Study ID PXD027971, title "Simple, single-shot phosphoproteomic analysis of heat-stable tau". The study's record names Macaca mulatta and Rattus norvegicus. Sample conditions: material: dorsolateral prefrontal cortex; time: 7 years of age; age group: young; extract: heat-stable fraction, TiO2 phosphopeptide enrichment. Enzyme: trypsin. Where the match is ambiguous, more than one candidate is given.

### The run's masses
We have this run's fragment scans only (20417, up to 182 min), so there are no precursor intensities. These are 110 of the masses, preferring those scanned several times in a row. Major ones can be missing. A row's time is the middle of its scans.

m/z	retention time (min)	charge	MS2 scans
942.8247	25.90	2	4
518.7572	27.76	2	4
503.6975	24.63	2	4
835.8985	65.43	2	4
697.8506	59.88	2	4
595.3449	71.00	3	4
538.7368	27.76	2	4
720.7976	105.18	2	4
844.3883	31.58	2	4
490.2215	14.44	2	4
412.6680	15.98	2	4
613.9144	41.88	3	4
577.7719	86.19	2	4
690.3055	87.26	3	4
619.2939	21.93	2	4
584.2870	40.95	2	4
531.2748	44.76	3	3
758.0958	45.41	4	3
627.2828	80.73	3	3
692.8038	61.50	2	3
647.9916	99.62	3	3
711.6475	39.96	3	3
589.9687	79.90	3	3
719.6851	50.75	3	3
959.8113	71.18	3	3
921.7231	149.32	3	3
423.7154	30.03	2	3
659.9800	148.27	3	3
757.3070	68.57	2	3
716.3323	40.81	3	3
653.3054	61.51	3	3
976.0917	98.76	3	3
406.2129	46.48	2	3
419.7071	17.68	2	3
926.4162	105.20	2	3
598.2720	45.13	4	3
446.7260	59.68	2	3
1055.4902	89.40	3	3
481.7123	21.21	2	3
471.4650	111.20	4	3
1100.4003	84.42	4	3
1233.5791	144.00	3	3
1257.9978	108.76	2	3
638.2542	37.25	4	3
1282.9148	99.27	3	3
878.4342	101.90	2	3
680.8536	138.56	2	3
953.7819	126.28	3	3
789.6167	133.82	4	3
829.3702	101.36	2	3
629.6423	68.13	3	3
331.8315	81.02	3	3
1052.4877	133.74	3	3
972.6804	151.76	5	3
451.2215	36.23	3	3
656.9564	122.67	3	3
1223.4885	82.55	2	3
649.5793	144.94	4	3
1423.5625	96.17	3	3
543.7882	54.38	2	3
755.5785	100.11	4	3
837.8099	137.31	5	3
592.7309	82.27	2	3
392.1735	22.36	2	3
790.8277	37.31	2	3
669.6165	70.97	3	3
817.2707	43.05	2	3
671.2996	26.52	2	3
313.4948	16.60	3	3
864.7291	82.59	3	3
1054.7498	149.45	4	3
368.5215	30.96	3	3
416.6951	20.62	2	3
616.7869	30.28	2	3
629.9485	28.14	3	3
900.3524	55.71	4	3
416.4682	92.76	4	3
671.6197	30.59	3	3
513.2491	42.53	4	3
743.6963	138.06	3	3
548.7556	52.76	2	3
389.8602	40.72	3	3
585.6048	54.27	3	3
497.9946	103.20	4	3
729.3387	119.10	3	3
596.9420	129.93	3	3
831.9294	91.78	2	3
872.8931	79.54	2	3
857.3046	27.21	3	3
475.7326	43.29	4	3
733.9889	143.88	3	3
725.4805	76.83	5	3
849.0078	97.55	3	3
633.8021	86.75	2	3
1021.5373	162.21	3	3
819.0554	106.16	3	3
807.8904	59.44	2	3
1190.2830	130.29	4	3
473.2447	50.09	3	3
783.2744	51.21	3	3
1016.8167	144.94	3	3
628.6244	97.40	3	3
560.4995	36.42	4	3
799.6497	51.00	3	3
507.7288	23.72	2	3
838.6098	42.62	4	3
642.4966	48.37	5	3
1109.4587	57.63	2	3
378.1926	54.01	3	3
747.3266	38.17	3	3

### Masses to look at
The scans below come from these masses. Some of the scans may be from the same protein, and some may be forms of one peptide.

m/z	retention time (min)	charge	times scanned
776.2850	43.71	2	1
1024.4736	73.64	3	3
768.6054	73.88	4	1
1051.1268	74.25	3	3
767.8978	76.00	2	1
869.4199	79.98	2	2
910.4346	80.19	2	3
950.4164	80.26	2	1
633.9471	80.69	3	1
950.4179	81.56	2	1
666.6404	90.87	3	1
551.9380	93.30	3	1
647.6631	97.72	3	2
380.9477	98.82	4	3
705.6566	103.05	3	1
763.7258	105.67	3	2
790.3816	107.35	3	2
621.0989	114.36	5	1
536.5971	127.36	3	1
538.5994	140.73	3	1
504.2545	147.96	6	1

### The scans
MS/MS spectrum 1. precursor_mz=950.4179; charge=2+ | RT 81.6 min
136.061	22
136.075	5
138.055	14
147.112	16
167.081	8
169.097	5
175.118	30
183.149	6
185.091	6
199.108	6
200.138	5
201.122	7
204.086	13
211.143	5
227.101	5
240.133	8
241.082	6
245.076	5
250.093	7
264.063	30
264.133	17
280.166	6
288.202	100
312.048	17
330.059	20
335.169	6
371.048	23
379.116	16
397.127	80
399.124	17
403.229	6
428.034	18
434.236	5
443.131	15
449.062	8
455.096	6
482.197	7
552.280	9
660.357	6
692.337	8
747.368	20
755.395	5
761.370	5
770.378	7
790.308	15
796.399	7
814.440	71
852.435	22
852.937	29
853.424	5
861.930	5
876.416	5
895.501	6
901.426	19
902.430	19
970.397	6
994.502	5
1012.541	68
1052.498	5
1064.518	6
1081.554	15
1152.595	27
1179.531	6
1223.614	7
Assignment: LPS[Phospho]GSGAAS[Phospho]PTPGSAVDIR, 65%; LPSGS[Phospho]GAAS[Phospho]PTPGSAVDIR, 30%
The fragments leave the site open.
Protein: AHNAK nucleoprotein (AHNAK, F6S2X3)
Peak assignments for the leading candidate: 175.118 (y1+) | 183.149 (a2+) | 199.108 (internal PT) | 211.143 (b2+) | 280.166 (b3-H3PO4+) | 288.202 (y2+) | 403.229 (y3+) | 552.280 (b7-H3PO4+) | 660.357 (y6+) | 790.308 (b9-H3PO4+) | 814.440 (y8+) | 901.426 (prec-H3PO4++) | 1012.541 (y10+) | 1081.554 (y11-H3PO4+) | 1152.595 (y12-H3PO4+) | 1179.531 (y11+)

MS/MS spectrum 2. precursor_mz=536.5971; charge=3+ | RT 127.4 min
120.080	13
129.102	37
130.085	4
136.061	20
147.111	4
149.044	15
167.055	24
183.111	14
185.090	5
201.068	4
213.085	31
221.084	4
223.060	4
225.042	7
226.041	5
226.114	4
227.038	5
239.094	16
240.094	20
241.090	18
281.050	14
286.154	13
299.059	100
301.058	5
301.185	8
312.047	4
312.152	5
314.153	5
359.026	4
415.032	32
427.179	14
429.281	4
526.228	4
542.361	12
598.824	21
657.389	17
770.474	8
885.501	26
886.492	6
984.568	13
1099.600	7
Assignment: MS[Phospho]LPDVDLDLKGPK, 99%
Protein: AHNAK nucleoprotein (AHNAK, F6S2X3)
Peak assignments: 129.102 (y1-H2O+) | 130.085 (y1-NH3+) | 147.111 (y1+) | 201.068 (b2-H3PO4+) | 301.185 (y3+) | 312.152 (internal PDV) | 314.153 (b3-H3PO4+) | 427.179 (internal PDVD) | 429.281 (y4+) | 526.228 (b5-H3PO4+) | 542.361 (y5+) | 598.824 (y11++) | 657.389 (y6+) | 770.474 (y7+) | 885.501 (y8+) | 984.568 (y9+) | 1099.600 (y10+)

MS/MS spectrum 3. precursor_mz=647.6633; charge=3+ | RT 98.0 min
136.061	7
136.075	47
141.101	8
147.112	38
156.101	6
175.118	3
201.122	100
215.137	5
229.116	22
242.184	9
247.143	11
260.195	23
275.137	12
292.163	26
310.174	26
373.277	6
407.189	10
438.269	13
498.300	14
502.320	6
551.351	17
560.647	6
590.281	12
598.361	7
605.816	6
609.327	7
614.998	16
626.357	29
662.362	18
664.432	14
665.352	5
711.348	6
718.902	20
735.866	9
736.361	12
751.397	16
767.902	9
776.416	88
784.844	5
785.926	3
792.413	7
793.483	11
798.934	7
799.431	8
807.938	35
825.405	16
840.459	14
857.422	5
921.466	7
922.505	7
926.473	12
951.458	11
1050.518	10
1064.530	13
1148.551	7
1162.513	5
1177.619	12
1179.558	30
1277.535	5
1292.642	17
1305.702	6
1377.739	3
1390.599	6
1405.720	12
Assignment: YKDIIRQPS[Phospho]EEEIIK, 99%
Protein: Astrocytic phosphoprotein PEA-15 (Pea15, Q5U318, Rattus norvegicus)
Peak assignments: 136.075 (Y immonium) | 147.112 (y1+) | 201.122 (internal DI-CO) | 229.116 (internal DI) | 242.184 (y2-H2O+) | 260.195 (y2+) | 275.137 (b2-NH3+) | 292.163 (b2+) | 373.277 (y3+) | 407.189 (b3+) | 498.300 (internal DIIR) | 502.320 (y4+) | 605.816 (y10-H3PO4++) | 614.998 (prec-H3PO4+++) | 662.362 (y11-H3PO4++) | 711.348 (y11++) | 718.902 (y12-H3PO4++) | 735.866 (b12-H3PO4++) | 736.361 (b12-H3PO4++ iso1) | 776.416 (y13-H3PO4++) | 784.844 (b12++) | 825.405 (y13++) | 840.459 (y14-H3PO4++) | 926.473 (y8-H3PO4+)

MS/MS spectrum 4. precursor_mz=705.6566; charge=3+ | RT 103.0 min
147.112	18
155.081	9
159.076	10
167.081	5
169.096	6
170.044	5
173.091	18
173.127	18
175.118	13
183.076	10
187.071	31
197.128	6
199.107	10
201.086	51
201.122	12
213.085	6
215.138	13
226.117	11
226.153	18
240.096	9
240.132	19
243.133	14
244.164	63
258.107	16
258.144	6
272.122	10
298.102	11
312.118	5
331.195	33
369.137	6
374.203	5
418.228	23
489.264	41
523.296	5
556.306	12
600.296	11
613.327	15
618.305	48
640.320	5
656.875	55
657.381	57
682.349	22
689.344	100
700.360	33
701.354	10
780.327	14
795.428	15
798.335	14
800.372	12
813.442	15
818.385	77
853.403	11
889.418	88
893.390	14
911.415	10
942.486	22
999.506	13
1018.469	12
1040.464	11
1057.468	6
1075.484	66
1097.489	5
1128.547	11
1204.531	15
Assignment: SSKAS[Phospho]LGSLEGEAEAEASSPK, 85%; S[Phospho]SKASLGSLEGEAEAEASSPK, 5%; SS[Phospho]KASLGSLEGEAEAEASSPK, 5%
The fragments leave the site open.
Protein: AHNAK nucleoprotein (AHNAK, F6S2X3)
Peak assignments for the leading candidate: 147.112 (y1+) | 159.076 (internal AS) | 173.091 (internal EA-CO) | 173.127 (internal SL-CO) | 183.076 (internal EA-H2O) | 187.071 (internal EG) | 201.086 (internal EA) | 201.122 (internal SL) | 215.138 (internal LE-CO) | 226.153 (y2-H2O+) | 240.096 (internal GEA-H2O) | 240.132 (internal LGS-H2O) | 243.133 (internal LE) | 244.164 (y2+) | 258.107 (internal GEA) | 258.144 (internal LGS) | 272.122 (internal AEA) | 331.195 (y3+) | 374.203 (b4+) | 418.228 (y4+) | 489.264 (y5+) | 556.306 (b6-H3PO4+) | 600.296 (y6-H2O+) | 613.327 (b7-H3PO4+) | 618.305 (y6+) | 689.344 (y7+) | 700.360 (b8-H3PO4+) | 780.327 (b8-H2O+) | 798.335 (b8+) | 800.372 (y8-H2O+) | 813.442 (b9-H3PO4+) | 818.385 (y8+) | 889.418 (y9+) | 911.415 (b9+) | 942.486 (b10-H3PO4+) | 999.506 (b11-H3PO4+) | 1018.469 (y10+) | 1040.464 (b10+) | 1057.468 (y11-H2O+) | 1075.484 (y11+) | 1097.489 (b11+) | 1128.547 (b12-H3PO4+) | 1204.531 (y12+)

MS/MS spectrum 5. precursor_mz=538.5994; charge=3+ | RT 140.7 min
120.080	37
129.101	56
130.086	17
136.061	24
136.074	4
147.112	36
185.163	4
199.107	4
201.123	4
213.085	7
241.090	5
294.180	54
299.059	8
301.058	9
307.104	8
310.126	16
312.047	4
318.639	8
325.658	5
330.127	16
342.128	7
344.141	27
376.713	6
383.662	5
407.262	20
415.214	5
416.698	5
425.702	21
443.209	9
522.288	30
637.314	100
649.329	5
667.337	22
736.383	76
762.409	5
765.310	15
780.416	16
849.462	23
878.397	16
Assignment: no reliable match

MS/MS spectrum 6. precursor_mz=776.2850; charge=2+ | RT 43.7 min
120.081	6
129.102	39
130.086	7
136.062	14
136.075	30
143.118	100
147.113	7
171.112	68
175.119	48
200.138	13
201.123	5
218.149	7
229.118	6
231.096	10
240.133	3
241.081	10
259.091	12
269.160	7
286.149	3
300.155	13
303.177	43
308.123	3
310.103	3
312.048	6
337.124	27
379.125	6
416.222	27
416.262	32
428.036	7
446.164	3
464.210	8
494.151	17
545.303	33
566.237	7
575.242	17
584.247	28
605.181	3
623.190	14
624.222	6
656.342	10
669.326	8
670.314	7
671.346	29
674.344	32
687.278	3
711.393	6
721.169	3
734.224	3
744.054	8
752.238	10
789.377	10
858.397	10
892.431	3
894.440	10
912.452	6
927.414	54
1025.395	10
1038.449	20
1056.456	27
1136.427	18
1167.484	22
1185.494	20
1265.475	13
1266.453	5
Assignment: AVEES[Phospho]S[Phospho]DEELQR, 99%
Protein: HIRA interacting protein 3 (HIRIP3, F6UD07)
Peak assignments: 143.118 (a2+) | 171.112 (b2+) | 175.119 (y1+) | 286.149 (y2-NH3+) | 300.155 (b3+) | 303.177 (y2+) | 416.262 (y3+) | 545.303 (y4+) | 674.344 (y5+) | 789.377 (y6+) | 858.397 (y7-H3PO4+) | 1025.395 (y8-H3PO4+)

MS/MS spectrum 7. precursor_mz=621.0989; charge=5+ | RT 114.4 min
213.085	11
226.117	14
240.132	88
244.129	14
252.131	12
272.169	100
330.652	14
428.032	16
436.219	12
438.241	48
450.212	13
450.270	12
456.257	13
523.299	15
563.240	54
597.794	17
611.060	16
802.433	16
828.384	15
Assignment: GDKDFPPAAAQVAHQKPHASMDKHPS[Phospho]PR with an M+1 precursor, 60%
Protein: Death-associated protein 1 (DAP, H9FQM1), if the peptide is right
Peak assignments: 240.132 (internal PAA) | 244.129 (internal DK) | 272.169 (y2+) | 330.652 (b6++) | 438.241 (y4-H3PO4+) | 450.212 (b9++) | 563.240 (b5+) | 828.384 (b8+)

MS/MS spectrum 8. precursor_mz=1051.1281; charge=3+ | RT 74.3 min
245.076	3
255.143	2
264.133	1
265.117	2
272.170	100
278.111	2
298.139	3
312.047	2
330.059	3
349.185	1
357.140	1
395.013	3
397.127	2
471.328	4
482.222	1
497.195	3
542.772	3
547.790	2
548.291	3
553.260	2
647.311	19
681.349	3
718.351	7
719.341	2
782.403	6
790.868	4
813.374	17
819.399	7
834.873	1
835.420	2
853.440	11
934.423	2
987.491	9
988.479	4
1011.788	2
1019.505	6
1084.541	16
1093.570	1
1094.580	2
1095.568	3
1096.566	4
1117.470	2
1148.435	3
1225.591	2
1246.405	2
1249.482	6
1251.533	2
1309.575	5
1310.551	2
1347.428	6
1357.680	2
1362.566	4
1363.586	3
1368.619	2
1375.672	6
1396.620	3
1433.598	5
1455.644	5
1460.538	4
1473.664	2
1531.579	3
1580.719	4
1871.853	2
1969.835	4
Assignment: ATKPSPAEAPS[Phospho]PTASPSGDAS[Phospho]PPATAPYDPR, 80%
Protein: Zinc finger CCCH domain-containing protein 4 (ZC3H4, A0A5F7Z7K5), if the peptide is right
Peak assignments: 255.143 (y2-NH3+) | 272.170 (y2+) | 298.139 (internal PAE) | 357.140 (internal PSGD) | 482.222 (internal PSPAE) | 542.772 (y10++) | 553.260 (internal PSPAEA) | 647.311 (y5+) | 718.351 (y6+) | 782.403 (b8+) | 790.868 (y16-H3PO4++) | 819.399 (y7+) | 835.420 (b9-H2O+) | 853.440 (b9+) | 987.491 (y9+) | 1019.505 (b11-H3PO4+) | 1084.541 (y10+) | 1117.470 (b11+) | 1251.533 (y11+) | 1368.619 (b14-H2O+) | 1375.672 (b15-H3PO4+) | 1455.644 (b15-H2O+) | 1473.664 (b15+) | 1580.719 (y16-H3PO4+) | 1969.835 (b21-H3PO4+)

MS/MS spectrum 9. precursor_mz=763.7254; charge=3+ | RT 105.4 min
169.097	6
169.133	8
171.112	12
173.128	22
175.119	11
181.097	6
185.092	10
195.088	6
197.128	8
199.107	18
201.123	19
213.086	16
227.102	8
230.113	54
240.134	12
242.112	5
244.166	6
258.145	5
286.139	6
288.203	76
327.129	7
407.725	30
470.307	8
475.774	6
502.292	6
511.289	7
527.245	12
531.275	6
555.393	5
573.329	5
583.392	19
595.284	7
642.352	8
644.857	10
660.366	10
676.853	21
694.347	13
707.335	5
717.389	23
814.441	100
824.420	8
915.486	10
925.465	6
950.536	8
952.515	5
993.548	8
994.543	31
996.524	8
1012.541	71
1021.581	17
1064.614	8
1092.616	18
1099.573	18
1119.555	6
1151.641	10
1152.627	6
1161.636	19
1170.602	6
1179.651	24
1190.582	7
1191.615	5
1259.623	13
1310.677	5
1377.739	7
Assignment: TVIRLPSGS[Phospho]GAASPTPGSAVDIR, 55%; TVIRLPS[Phospho]GSGAASPTPGSAVDIR, 45%
The fragments leave the site open.
Protein: AHNAK nucleoprotein (AHNAK, F6S2X3)
Peak assignments for the leading candidate: 171.112 (internal AV) | 173.128 (a2+) | 175.119 (y1+) | 181.097 (internal PT-H2O) | 185.092 (internal PS) | 199.107 (internal PT) | 201.123 (b2+) | 230.113 (internal AAS) | 240.134 (internal SAV-H2O) | 242.112 (internal PSG) | 258.145 (internal SAV) | 286.139 (internal SPT) | 288.203 (y2+) | 407.725 (y8++) | 470.307 (b4+) | 475.774 (b10-H3PO4++) | 511.289 (b11-H3PO4++) | 527.245 (internal PGSAVD) | 555.393 (a5+) | 573.329 (y5+) | 583.392 (b5+) | 642.352 (y6-H2O+) | 660.366 (y6+) | 717.389 (y7+) | 814.441 (y8+) | 915.486 (y9+) | 950.536 (b10-H3PO4+) | 1012.541 (y10+) | 1021.581 (b11-H3PO4+) | 1092.616 (b12-H3PO4+) | 1099.573 (y11+) | 1119.555 (b11+) | 1170.602 (y12+) | 1179.651 (b13-H3PO4+) | 1190.582 (b12+) | 1259.623 (b13-H2O+) | 1377.739 (b15-H3PO4+)

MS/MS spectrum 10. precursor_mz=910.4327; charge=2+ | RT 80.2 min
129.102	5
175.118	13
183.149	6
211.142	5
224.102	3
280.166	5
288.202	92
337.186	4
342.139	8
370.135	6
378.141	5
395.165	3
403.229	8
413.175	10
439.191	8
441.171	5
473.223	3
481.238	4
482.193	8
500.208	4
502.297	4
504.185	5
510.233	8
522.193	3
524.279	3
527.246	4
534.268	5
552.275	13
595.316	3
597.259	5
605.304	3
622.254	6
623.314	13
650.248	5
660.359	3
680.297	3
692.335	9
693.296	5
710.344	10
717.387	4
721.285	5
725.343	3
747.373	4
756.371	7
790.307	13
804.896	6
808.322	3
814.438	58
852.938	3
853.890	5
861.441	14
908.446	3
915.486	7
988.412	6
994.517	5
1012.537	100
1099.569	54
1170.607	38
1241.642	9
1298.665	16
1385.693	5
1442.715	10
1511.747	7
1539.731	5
Assignment: LPS[Phospho]GSGAASPTPGSAVDIR, 99%
Protein: AHNAK nucleoprotein (AHNAK, F6S2X3)
Peak assignments: 175.118 (y1+) | 183.149 (a2+) | 211.142 (b2+) | 280.166 (b3-H3PO4+) | 288.202 (y2+) | 337.186 (b4-H3PO4+) | 378.141 (b3+) | 403.229 (y3+) | 481.238 (b6-H3PO4+) | 502.297 (y4+) | 504.185 (b5-H2O+) | 522.193 (b5+) | 527.246 (internal PGSAVD) | 552.275 (b7-H3PO4+) | 622.254 (a7+) | 623.314 (b8-H3PO4+) | 650.248 (b7+) | 660.359 (y6+) | 693.296 (a8+) | 710.344 (b9-H3PO4+) | 717.387 (y7+) | 721.285 (b8+) | 756.371 (y17-H3PO4++) | 790.307 (b9-H2O+) | 804.896 (y18-H3PO4++) | 808.322 (b9+) | 814.438 (y8+) | 853.890 (y18++) | 861.441 (prec-H3PO4++) | 908.446 (b11-H3PO4+) | 915.486 (y9+) | 988.412 (b11-H2O+) | 1012.537 (y10+) | 1099.569 (y11+) | 1170.607 (y12+) | 1241.642 (y13+) | 1298.665 (y14+) | 1385.693 (y15+) | 1442.715 (y16+) | 1511.747 (y17-H3PO4+)

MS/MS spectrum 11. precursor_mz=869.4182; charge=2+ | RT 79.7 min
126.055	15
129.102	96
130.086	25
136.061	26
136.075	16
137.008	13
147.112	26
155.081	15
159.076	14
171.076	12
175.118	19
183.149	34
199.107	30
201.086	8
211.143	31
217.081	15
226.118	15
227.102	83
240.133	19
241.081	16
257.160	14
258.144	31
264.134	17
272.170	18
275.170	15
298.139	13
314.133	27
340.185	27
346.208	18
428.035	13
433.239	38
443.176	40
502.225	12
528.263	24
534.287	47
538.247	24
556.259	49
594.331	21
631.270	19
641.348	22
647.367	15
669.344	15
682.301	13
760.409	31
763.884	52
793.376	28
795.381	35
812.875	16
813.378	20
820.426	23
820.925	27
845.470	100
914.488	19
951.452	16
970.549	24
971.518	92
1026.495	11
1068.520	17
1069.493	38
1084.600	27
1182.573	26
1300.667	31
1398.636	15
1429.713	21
Assignment: IPESELGS[Phospho]PTLTSAQK, 99%
Protein: Tetratricopeptide repeat, ankyrin repeat and coiled-coil containing 2 (TANC2, F6Z3C1)
Peak assignments: 129.102 (y1-H2O+) | 130.086 (y1-NH3+) | 147.112 (y1+) | 159.076 (internal SA) | 183.149 (a2+) | 199.107 (internal PT) | 211.143 (b2+) | 217.081 (internal ES) | 227.102 (internal PE) | 257.160 (y2-H2O+) | 258.144 (y2-NH3+) | 275.170 (y2+) | 314.133 (internal PES) | 340.185 (b3+) | 346.208 (y3+) | 433.239 (y4+) | 443.176 (internal PESE) | 528.263 (a5+) | 534.287 (y5+) | 538.247 (b5-H2O+) | 556.259 (b5+) | 641.348 (a6+) | 647.367 (y6+) | 669.344 (b6+) | 763.884 (y15-H3PO4++) | 795.381 (b8-H3PO4+) | 812.875 (y15++) | 813.378 (y15++ iso1) | 820.426 (prec-H3PO4++) | 820.925 (prec-H3PO4++ iso1) | 845.470 (y8+) | 914.488 (y9-H3PO4+) | 971.518 (y10-H3PO4+) | 1069.493 (y10+) | 1084.600 (y11-H3PO4+) | 1182.573 (y11+) | 1300.667 (y13-H3PO4+) | 1398.636 (y13+) | 1429.713 (y14-H3PO4+)

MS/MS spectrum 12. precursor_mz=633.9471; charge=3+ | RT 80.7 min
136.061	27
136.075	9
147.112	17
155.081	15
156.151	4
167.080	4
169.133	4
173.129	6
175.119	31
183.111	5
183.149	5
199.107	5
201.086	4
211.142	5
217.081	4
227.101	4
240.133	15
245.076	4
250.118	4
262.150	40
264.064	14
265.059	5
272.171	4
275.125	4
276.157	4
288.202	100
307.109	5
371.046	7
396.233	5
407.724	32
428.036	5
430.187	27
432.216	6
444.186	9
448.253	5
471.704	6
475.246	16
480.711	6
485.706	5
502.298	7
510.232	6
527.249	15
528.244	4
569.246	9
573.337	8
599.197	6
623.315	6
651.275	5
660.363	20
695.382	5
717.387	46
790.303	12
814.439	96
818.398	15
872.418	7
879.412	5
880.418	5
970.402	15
Assignment: LPS[Phospho]GSGAAS[Phospho]PTPGSAVDIR, 50%; LPSGS[Phospho]GAAS[Phospho]PTPGSAVDIR, 45%
The fragments leave the site open.
Protein: AHNAK nucleoprotein (AHNAK, F6S2X3)
Peak assignments for the leading candidate: 155.081 (internal PG) | 175.119 (y1+) | 183.149 (a2+) | 199.107 (internal PT) | 211.142 (b2+) | 265.059 (internal PS[Phospho]) | 288.202 (y2+) | 407.724 (y8++) | 502.298 (y4+) | 573.337 (y5+) | 623.315 (b8-H3PO4+) | 660.363 (y6+) | 717.387 (y7+) | 790.303 (b9-H3PO4+) | 814.439 (y8+)

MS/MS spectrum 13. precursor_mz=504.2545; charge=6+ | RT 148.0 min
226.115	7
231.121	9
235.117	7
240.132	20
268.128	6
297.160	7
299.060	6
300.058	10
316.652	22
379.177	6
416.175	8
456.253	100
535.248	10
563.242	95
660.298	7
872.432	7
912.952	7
Assignment: GDKDFPPAAAQVAHQKPHASMDKHPSPR, 60%
Protein: Death-associated protein 1 (DAP, H9FQM1), if the peptide is right
Peak assignments: 235.117 (internal PH) | 240.132 (internal PAA) | 297.160 (y5++) | 379.177 (b7++) | 416.175 (b4+) | 456.253 (y4+) | 535.248 (a5+) | 563.242 (b5+) | 660.298 (b6+)

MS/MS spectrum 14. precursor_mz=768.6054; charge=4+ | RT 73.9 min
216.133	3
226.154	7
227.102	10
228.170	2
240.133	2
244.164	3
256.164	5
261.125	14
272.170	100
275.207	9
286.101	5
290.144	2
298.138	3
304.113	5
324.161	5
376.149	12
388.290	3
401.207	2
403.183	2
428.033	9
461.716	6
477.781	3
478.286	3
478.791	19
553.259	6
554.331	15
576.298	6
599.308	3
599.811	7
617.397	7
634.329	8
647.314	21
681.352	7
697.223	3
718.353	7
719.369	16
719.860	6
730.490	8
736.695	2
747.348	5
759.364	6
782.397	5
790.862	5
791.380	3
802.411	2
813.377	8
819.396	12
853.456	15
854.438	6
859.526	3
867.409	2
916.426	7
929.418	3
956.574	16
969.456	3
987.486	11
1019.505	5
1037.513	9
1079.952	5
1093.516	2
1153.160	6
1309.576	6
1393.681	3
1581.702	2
Assignment: ATKPSPAEAPSPTASPSGDAS[Phospho]PPATAPYDPR, 80%; ATKPSPAEAPSPTASPS[Phospho]GDASPPATAPYDPR, 5%
The fragments leave the site open.
Protein: Zinc finger CCCH domain-containing protein 4 (ZC3H4, A0A5F7Z7K5)
Peak assignments for the leading candidate: 272.170 (y2+) | 298.138 (internal PAE) | 324.161 (y5++) | 376.149 (internal PYD) | 553.259 (internal PSPAEA) | 647.314 (y5+) | 718.353 (y6+) | 782.397 (b8+) | 790.862 (y16-H3PO4++) | 819.396 (y7+) | 853.456 (b9+) | 987.486 (y9+) | 1019.505 (b11-H2O+) | 1037.513 (b11+) | 1393.681 (b15+)

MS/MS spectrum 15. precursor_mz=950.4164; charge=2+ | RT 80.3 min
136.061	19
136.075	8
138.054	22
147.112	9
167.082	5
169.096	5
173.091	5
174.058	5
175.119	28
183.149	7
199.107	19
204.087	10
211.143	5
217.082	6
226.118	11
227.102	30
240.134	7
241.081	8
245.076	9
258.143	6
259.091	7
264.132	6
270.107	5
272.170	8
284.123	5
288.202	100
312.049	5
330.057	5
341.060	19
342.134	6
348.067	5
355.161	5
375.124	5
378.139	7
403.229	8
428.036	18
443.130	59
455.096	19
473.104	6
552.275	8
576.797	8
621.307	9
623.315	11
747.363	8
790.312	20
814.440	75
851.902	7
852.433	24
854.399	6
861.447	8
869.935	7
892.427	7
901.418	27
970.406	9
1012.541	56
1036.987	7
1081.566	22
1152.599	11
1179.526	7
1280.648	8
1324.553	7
Against scan 10, the neutral mass is about 79.97 Da heavier. The peaks in common include scan 10's b2+, b3+, y1+, y2+, y3+, y8+ and y10+.
Assignment: LPS[Phospho]GSGAAS[Phospho]PTPGSAVDIR, 70%; LPSGS[Phospho]GAAS[Phospho]PTPGSAVDIR, 30%
The fragments leave the site open.
Protein: AHNAK nucleoprotein (AHNAK, F6S2X3)
Peak assignments for the leading candidate: 175.119 (y1+) | 183.149 (a2+) | 199.107 (internal PT) | 211.143 (b2+) | 240.134 (internal SAV-H2O) | 258.143 (internal SAV) | 288.202 (y2+) | 378.139 (b3+) | 403.229 (y3+) | 552.275 (b7-H3PO4+) | 576.797 (y12-H3PO4++) | 623.315 (b8-H3PO4+) | 790.312 (b9-H3PO4+) | 814.440 (y8+) | 901.418 (prec-H3PO4++) | 1012.541 (y10+) | 1081.566 (y11-H3PO4+) | 1152.599 (y12-H3PO4+) | 1280.648 (y14-H3PO4+)

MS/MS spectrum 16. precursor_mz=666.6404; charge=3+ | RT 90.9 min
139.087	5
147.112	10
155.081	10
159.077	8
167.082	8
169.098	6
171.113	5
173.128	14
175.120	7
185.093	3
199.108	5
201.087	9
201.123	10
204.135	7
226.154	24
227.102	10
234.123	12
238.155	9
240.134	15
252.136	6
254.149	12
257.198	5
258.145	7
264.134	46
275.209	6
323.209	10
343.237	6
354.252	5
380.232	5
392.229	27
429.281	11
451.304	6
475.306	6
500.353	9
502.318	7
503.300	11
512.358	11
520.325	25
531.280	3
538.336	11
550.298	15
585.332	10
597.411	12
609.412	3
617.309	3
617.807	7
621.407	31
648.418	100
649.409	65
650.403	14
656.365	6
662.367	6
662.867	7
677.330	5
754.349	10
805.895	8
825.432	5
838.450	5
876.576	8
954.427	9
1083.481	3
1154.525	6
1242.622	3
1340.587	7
Assignment: ASLGSLEGEAEAEASS[Phospho]PKGK, 75%; ASLGSLEGEAEAEAS[Phospho]SPKGK, 15%
The fragments leave the site open.
Protein: AHNAK nucleoprotein (AHNAK, F6S2X3)
Peak assignments for the leading candidate: 147.112 (y1+) | 159.077 (b2+) | 204.135 (y2+) | 254.149 (b3-H2O+) | 429.281 (y4+) | 585.332 (y6-H3PO4+) | 656.365 (y7-H3PO4+) | 754.349 (y7+) | 954.427 (y9+) | 1083.481 (y10+) | 1154.525 (y11+) | 1340.587 (y13+)

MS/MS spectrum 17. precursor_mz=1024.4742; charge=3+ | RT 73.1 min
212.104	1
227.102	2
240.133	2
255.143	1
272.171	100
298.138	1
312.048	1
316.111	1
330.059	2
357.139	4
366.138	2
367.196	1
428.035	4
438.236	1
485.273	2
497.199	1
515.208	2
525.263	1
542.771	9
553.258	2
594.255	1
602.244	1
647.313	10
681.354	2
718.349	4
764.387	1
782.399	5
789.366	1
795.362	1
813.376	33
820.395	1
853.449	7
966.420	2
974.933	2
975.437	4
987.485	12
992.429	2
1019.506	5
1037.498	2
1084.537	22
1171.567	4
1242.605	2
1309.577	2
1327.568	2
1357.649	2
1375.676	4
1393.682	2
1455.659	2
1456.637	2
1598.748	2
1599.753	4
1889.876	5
Assignment: ATKPSPAEAPS[Phospho]PTASPSGDASPPATAPYDPR, 65%; ATKPSPAEAPSPTAS[Phospho]PSGDASPPATAPYDPR, 15%
The fragments leave the site open.
Protein: Zinc finger CCCH domain-containing protein 4 (ZC3H4, A0A5F7Z7K5)
Peak assignments for the leading candidate: 255.143 (y2-NH3+) | 272.171 (y2+) | 298.138 (internal PAE) | 357.139 (internal PSGD) | 367.196 (internal PPAT) | 438.236 (internal PPATA) | 485.273 (b5+) | 515.208 (internal PSGDAS) | 542.771 (y10++) | 553.258 (internal PSPAEA) | 647.313 (y5+) | 718.349 (y6+) | 764.387 (b8-H2O+) | 782.399 (b8+) | 987.485 (y9+) | 1019.506 (b11-H3PO4+) | 1084.537 (y10+) | 1171.567 (y11+) | 1242.605 (y12+) | 1375.676 (b15-H3PO4+) | 1455.659 (b15-H2O+) | 1456.637 (b15-NH3+) | 1598.748 (y16+) | 1889.876 (b21-H3PO4+)

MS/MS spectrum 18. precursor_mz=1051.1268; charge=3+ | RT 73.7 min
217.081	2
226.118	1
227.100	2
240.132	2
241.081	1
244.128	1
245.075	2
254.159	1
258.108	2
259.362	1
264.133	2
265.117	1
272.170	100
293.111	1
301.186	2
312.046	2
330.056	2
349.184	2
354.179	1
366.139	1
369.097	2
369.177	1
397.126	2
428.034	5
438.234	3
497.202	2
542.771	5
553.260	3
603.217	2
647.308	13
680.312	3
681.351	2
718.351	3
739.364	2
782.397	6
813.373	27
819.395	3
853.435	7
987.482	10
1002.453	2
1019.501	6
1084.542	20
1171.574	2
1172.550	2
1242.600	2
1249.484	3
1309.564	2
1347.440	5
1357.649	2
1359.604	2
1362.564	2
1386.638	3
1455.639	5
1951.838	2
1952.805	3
Assignment: ATKPSPAEAPS[Phospho]PTAS[Phospho]PSGDASPPATAPYDPR, 85%
Protein: Zinc finger CCCH domain-containing protein 4 (ZC3H4, A0A5F7Z7K5)
Peak assignments: 226.118 (internal ATA-H2O) | 244.128 (internal ATA) | 254.159 (y2-H2O+) | 272.170 (y2+) | 301.186 (b3+) | 369.177 (internal PAEA) | 438.234 (internal PPATA) | 542.771 (y10++) | 553.260 (internal PSPAEA) | 647.308 (y5+) | 718.351 (y6+) | 782.397 (b8+) | 819.395 (y7+) | 853.435 (b9+) | 987.482 (y9+) | 1019.501 (b11-H3PO4+) | 1084.542 (y10+) | 1171.574 (y11+) | 1242.600 (y12+) | 1357.649 (y13+) | 1386.638 (b14+) | 1455.639 (b15-H3PO4+)

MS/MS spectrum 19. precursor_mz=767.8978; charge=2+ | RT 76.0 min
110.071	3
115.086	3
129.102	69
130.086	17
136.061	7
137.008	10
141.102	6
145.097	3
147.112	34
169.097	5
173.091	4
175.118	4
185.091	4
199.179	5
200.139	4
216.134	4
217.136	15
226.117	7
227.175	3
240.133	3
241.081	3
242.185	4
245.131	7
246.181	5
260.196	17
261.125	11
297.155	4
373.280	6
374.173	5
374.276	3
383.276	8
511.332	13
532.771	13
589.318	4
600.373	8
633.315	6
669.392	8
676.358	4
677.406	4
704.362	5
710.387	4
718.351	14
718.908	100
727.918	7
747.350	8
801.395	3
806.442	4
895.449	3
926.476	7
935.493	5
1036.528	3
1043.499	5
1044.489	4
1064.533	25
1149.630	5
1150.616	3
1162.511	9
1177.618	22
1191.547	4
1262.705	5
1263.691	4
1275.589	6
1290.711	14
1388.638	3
Compared with scan 3, the neutral mass is about 406.19 Da lighter. Recurring here: that scan's y1+, y2+ and y3+.
Assignment: IIRQPS[Phospho]EEEIIK, 99%
Protein: Astrocytic phosphoprotein PEA-15 (Pea15, Q5U318, Rattus norvegicus)
Peak assignments: 129.102 (y1-H2O+) | 130.086 (y1-NH3+) | 147.112 (y1+) | 199.179 (a2+) | 226.117 (internal QP) | 227.175 (b2+) | 242.185 (y2-H2O+) | 260.196 (y2+) | 373.280 (y3+) | 383.276 (b3+) | 511.332 (b4+) | 532.771 (b9-H3PO4++) | 589.318 (b10-H3PO4++) | 677.406 (b6-H3PO4+) | 718.908 (prec-H3PO4++) | 806.442 (b7-H3PO4+) | 926.476 (y8-H3PO4+) | 935.493 (b8-H3PO4+) | 1064.533 (b9-H3PO4+) | 1162.511 (b9+) | 1177.618 (b10-H3PO4+) | 1275.589 (b10+) | 1290.711 (b11-H3PO4+)

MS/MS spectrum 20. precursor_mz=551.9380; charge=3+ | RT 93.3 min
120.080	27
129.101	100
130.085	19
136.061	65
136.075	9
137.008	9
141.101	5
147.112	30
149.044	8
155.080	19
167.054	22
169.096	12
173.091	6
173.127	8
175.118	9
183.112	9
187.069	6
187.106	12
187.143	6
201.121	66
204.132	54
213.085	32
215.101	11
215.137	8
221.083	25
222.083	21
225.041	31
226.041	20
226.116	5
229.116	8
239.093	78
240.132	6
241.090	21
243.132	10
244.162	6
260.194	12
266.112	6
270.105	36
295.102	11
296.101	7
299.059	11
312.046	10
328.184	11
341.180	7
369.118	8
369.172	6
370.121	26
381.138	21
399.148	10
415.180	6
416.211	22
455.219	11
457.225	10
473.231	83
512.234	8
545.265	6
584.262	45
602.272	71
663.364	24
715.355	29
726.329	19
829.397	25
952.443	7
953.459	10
Assignment: VDIEGPDVNIEGPDGK, 99%
Protein: AHNAK nucleoprotein (AHNAK, F6S2X3)
Peak assignments: 129.101 (y1-H2O+) | 130.085 (y1-NH3+) | 147.112 (y1+) | 187.106 (a2+) | 204.132 (y2+) | 215.101 (b2+) | 270.105 (internal GPD) | 328.184 (b3+) | 369.172 (internal GPDV) | 399.148 (internal EGPD) | 415.180 (internal DIEG) | 416.211 (y4+) | 455.219 (y5-H2O+) | 457.225 (b4+) | 473.231 (y5+) | 584.262 (y6-H2O+) | 602.272 (y6+) | 715.355 (y7+) | 726.329 (b7+) | 829.397 (y8+)

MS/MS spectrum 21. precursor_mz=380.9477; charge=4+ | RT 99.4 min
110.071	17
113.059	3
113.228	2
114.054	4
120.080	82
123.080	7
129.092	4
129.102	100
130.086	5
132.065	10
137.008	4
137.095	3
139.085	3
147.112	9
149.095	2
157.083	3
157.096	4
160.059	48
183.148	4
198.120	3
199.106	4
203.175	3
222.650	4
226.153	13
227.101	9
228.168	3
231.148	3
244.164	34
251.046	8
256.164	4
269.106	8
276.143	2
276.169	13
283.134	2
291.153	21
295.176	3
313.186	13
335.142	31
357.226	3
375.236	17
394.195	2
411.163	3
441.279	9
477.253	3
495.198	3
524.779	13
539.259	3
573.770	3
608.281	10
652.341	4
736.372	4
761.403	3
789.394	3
Assignment: FKVPEMHLKS[Phospho]PK, 99%
Protein: AHNAK nucleoprotein (AHNAK, F6S2X3)
Peak assignments: 110.071 (H immonium) | 120.080 (F immonium) | 129.102 (y1-H2O+) | 130.086 (y1-NH3+) | 147.112 (y1+) | 157.096 (y3-H3PO4++) | 199.106 (internal PE-CO) | 226.153 (y2-H2O+) | 227.101 (internal PE) | 228.168 (internal KV) | 244.164 (y2+) | 269.106 (internal MH) | 276.169 (b2+) | 313.186 (y3-H3PO4+) | 357.226 (b3-H2O+) | 375.236 (b3+) | 411.163 (y3+) | 441.279 (y4-H3PO4+) | 495.198 (internal PEMH) | 524.779 (y9-H3PO4++) | 539.259 (y4+) | 573.770 (y9++) | 608.281 (internal PEMHL) | 652.341 (y5+) | 789.394 (y6+)

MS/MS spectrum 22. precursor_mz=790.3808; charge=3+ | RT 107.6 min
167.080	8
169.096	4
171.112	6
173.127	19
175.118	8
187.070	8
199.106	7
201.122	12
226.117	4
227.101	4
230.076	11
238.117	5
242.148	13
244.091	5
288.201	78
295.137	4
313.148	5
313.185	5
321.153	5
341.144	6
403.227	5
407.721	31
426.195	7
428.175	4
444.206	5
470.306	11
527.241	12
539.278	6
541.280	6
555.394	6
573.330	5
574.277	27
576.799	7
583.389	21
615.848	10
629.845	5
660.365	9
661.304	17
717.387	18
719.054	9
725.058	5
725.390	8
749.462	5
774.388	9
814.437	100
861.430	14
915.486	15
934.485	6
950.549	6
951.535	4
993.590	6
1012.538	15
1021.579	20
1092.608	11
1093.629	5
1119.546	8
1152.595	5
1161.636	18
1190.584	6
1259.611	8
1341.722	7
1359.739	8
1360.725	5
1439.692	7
Compared with scan 10, this peptide measures about 549.27 Da heavier. Recurring here: scan 10's y1+, y2+, y3+, y6+, y7+, y8+, y9+ and y10+.
Assignment: TVIRLPS[Phospho]GSGAAS[Phospho]PTPGSAVDIR, 65%; TVIRLPSGS[Phospho]GAAS[Phospho]PTPGSAVDIR, 35%
The fragments leave the site open.
Protein: AHNAK nucleoprotein (AHNAK, F6S2X3)
Peak assignments for the leading candidate: 171.112 (internal AV) | 173.127 (a2+) | 175.118 (y1+) | 199.106 (internal PT) | 201.122 (b2+) | 288.201 (y2+) | 313.148 (internal PGSA) | 403.227 (y3+) | 407.721 (y8++) | 470.306 (b4+) | 527.241 (internal PGSAVD) | 541.280 (y11-H3PO4++) | 555.394 (a5+) | 573.330 (y5+) | 576.799 (y12-H3PO4++) | 583.389 (b5+) | 660.365 (y6+) | 661.304 (y13++) | 717.387 (y7+) | 749.462 (b7-H3PO4+) | 814.437 (y8+) | 915.486 (y9+) | 1012.538 (y10+) | 1021.579 (b11-H3PO4+) | 1092.608 (b12-H3PO4+) | 1119.546 (b11+) | 1152.595 (y12-H3PO4+) | 1190.584 (b12+) | 1259.611 (b13-H3PO4+)

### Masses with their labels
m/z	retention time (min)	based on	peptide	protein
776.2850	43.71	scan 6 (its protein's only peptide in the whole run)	AVEES[Phospho]S[Phospho]DEELQR	HIRIP3 (rests on one peptide)
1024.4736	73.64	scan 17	ATKPSPAEAPS[Phospho]PTASPSGDASPPATAPYDPR (site uncertain)	ZC3H4
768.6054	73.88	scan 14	ATKPSPAEAPSPTASPSGDAS[Phospho]PPATAPYDPR (site uncertain)	ZC3H4
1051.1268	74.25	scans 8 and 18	ATKPSPAEAPS[Phospho]PTAS[Phospho]PSGDASPPATAPYDPR	ZC3H4
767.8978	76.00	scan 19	IIRQPS[Phospho]EEEIIK	Pea15
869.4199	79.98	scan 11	IPESELGS[Phospho]PTLTSAQK	TANC2
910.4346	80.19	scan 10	LPS[Phospho]GSGAASPTPGSAVDIR	AHNAK
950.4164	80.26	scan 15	LPS[Phospho]GSGAAS[Phospho]PTPGSAVDIR (site uncertain)	AHNAK
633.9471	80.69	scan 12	LPS[Phospho]GSGAAS[Phospho]PTPGSAVDIR (site uncertain)	AHNAK
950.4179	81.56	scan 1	LPS[Phospho]GSGAAS[Phospho]PTPGSAVDIR (site uncertain)	AHNAK
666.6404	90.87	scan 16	ASLGSLEGEAEAEASS[Phospho]PKGK (site uncertain)	AHNAK
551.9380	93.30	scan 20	VDIEGPDVNIEGPDGK	AHNAK
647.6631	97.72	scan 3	YKDIIRQPS[Phospho]EEEIIK	Pea15
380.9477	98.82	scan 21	FKVPEMHLKS[Phospho]PK	AHNAK
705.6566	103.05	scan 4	SSKAS[Phospho]LGSLEGEAEAEASSPK (site uncertain)	AHNAK
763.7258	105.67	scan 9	TVIRLPSGS[Phospho]GAASPTPGSAVDIR (site uncertain)	AHNAK
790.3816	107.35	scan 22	TVIRLPS[Phospho]GSGAAS[Phospho]PTPGSAVDIR (site uncertain)	AHNAK
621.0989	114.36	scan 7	GDKDFPPAAAQVAHQKPHASMDKHPS[Phospho]PR with an M+1 precursor (uncertain)	DAP, if the peptide is right
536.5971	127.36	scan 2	MS[Phospho]LPDVDLDLKGPK	AHNAK
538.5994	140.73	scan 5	unassigned	-
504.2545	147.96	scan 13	GDKDFPPAAAQVAHQKPHASMDKHPSPR (uncertain)	DAP, if the peptide is right

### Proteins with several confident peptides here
- Scans 1, 2, 4, 9, 10, 12, 15, 16, 20, 21 and 22: 7 peptides of AHNAK nucleoprotein (AHNAK, F6S2X3). These scans cover residues 205-227, 1070-1083, 2481-2496, 3668-3679 and 5680-5702 of its 5825 residues.
- Scans 3 and 19: 2 peptides of Astrocytic phosphoprotein PEA-15 (Pea15, Q5U318, Rattus norvegicus). These scans cover residues 108-122 of its 130 residues.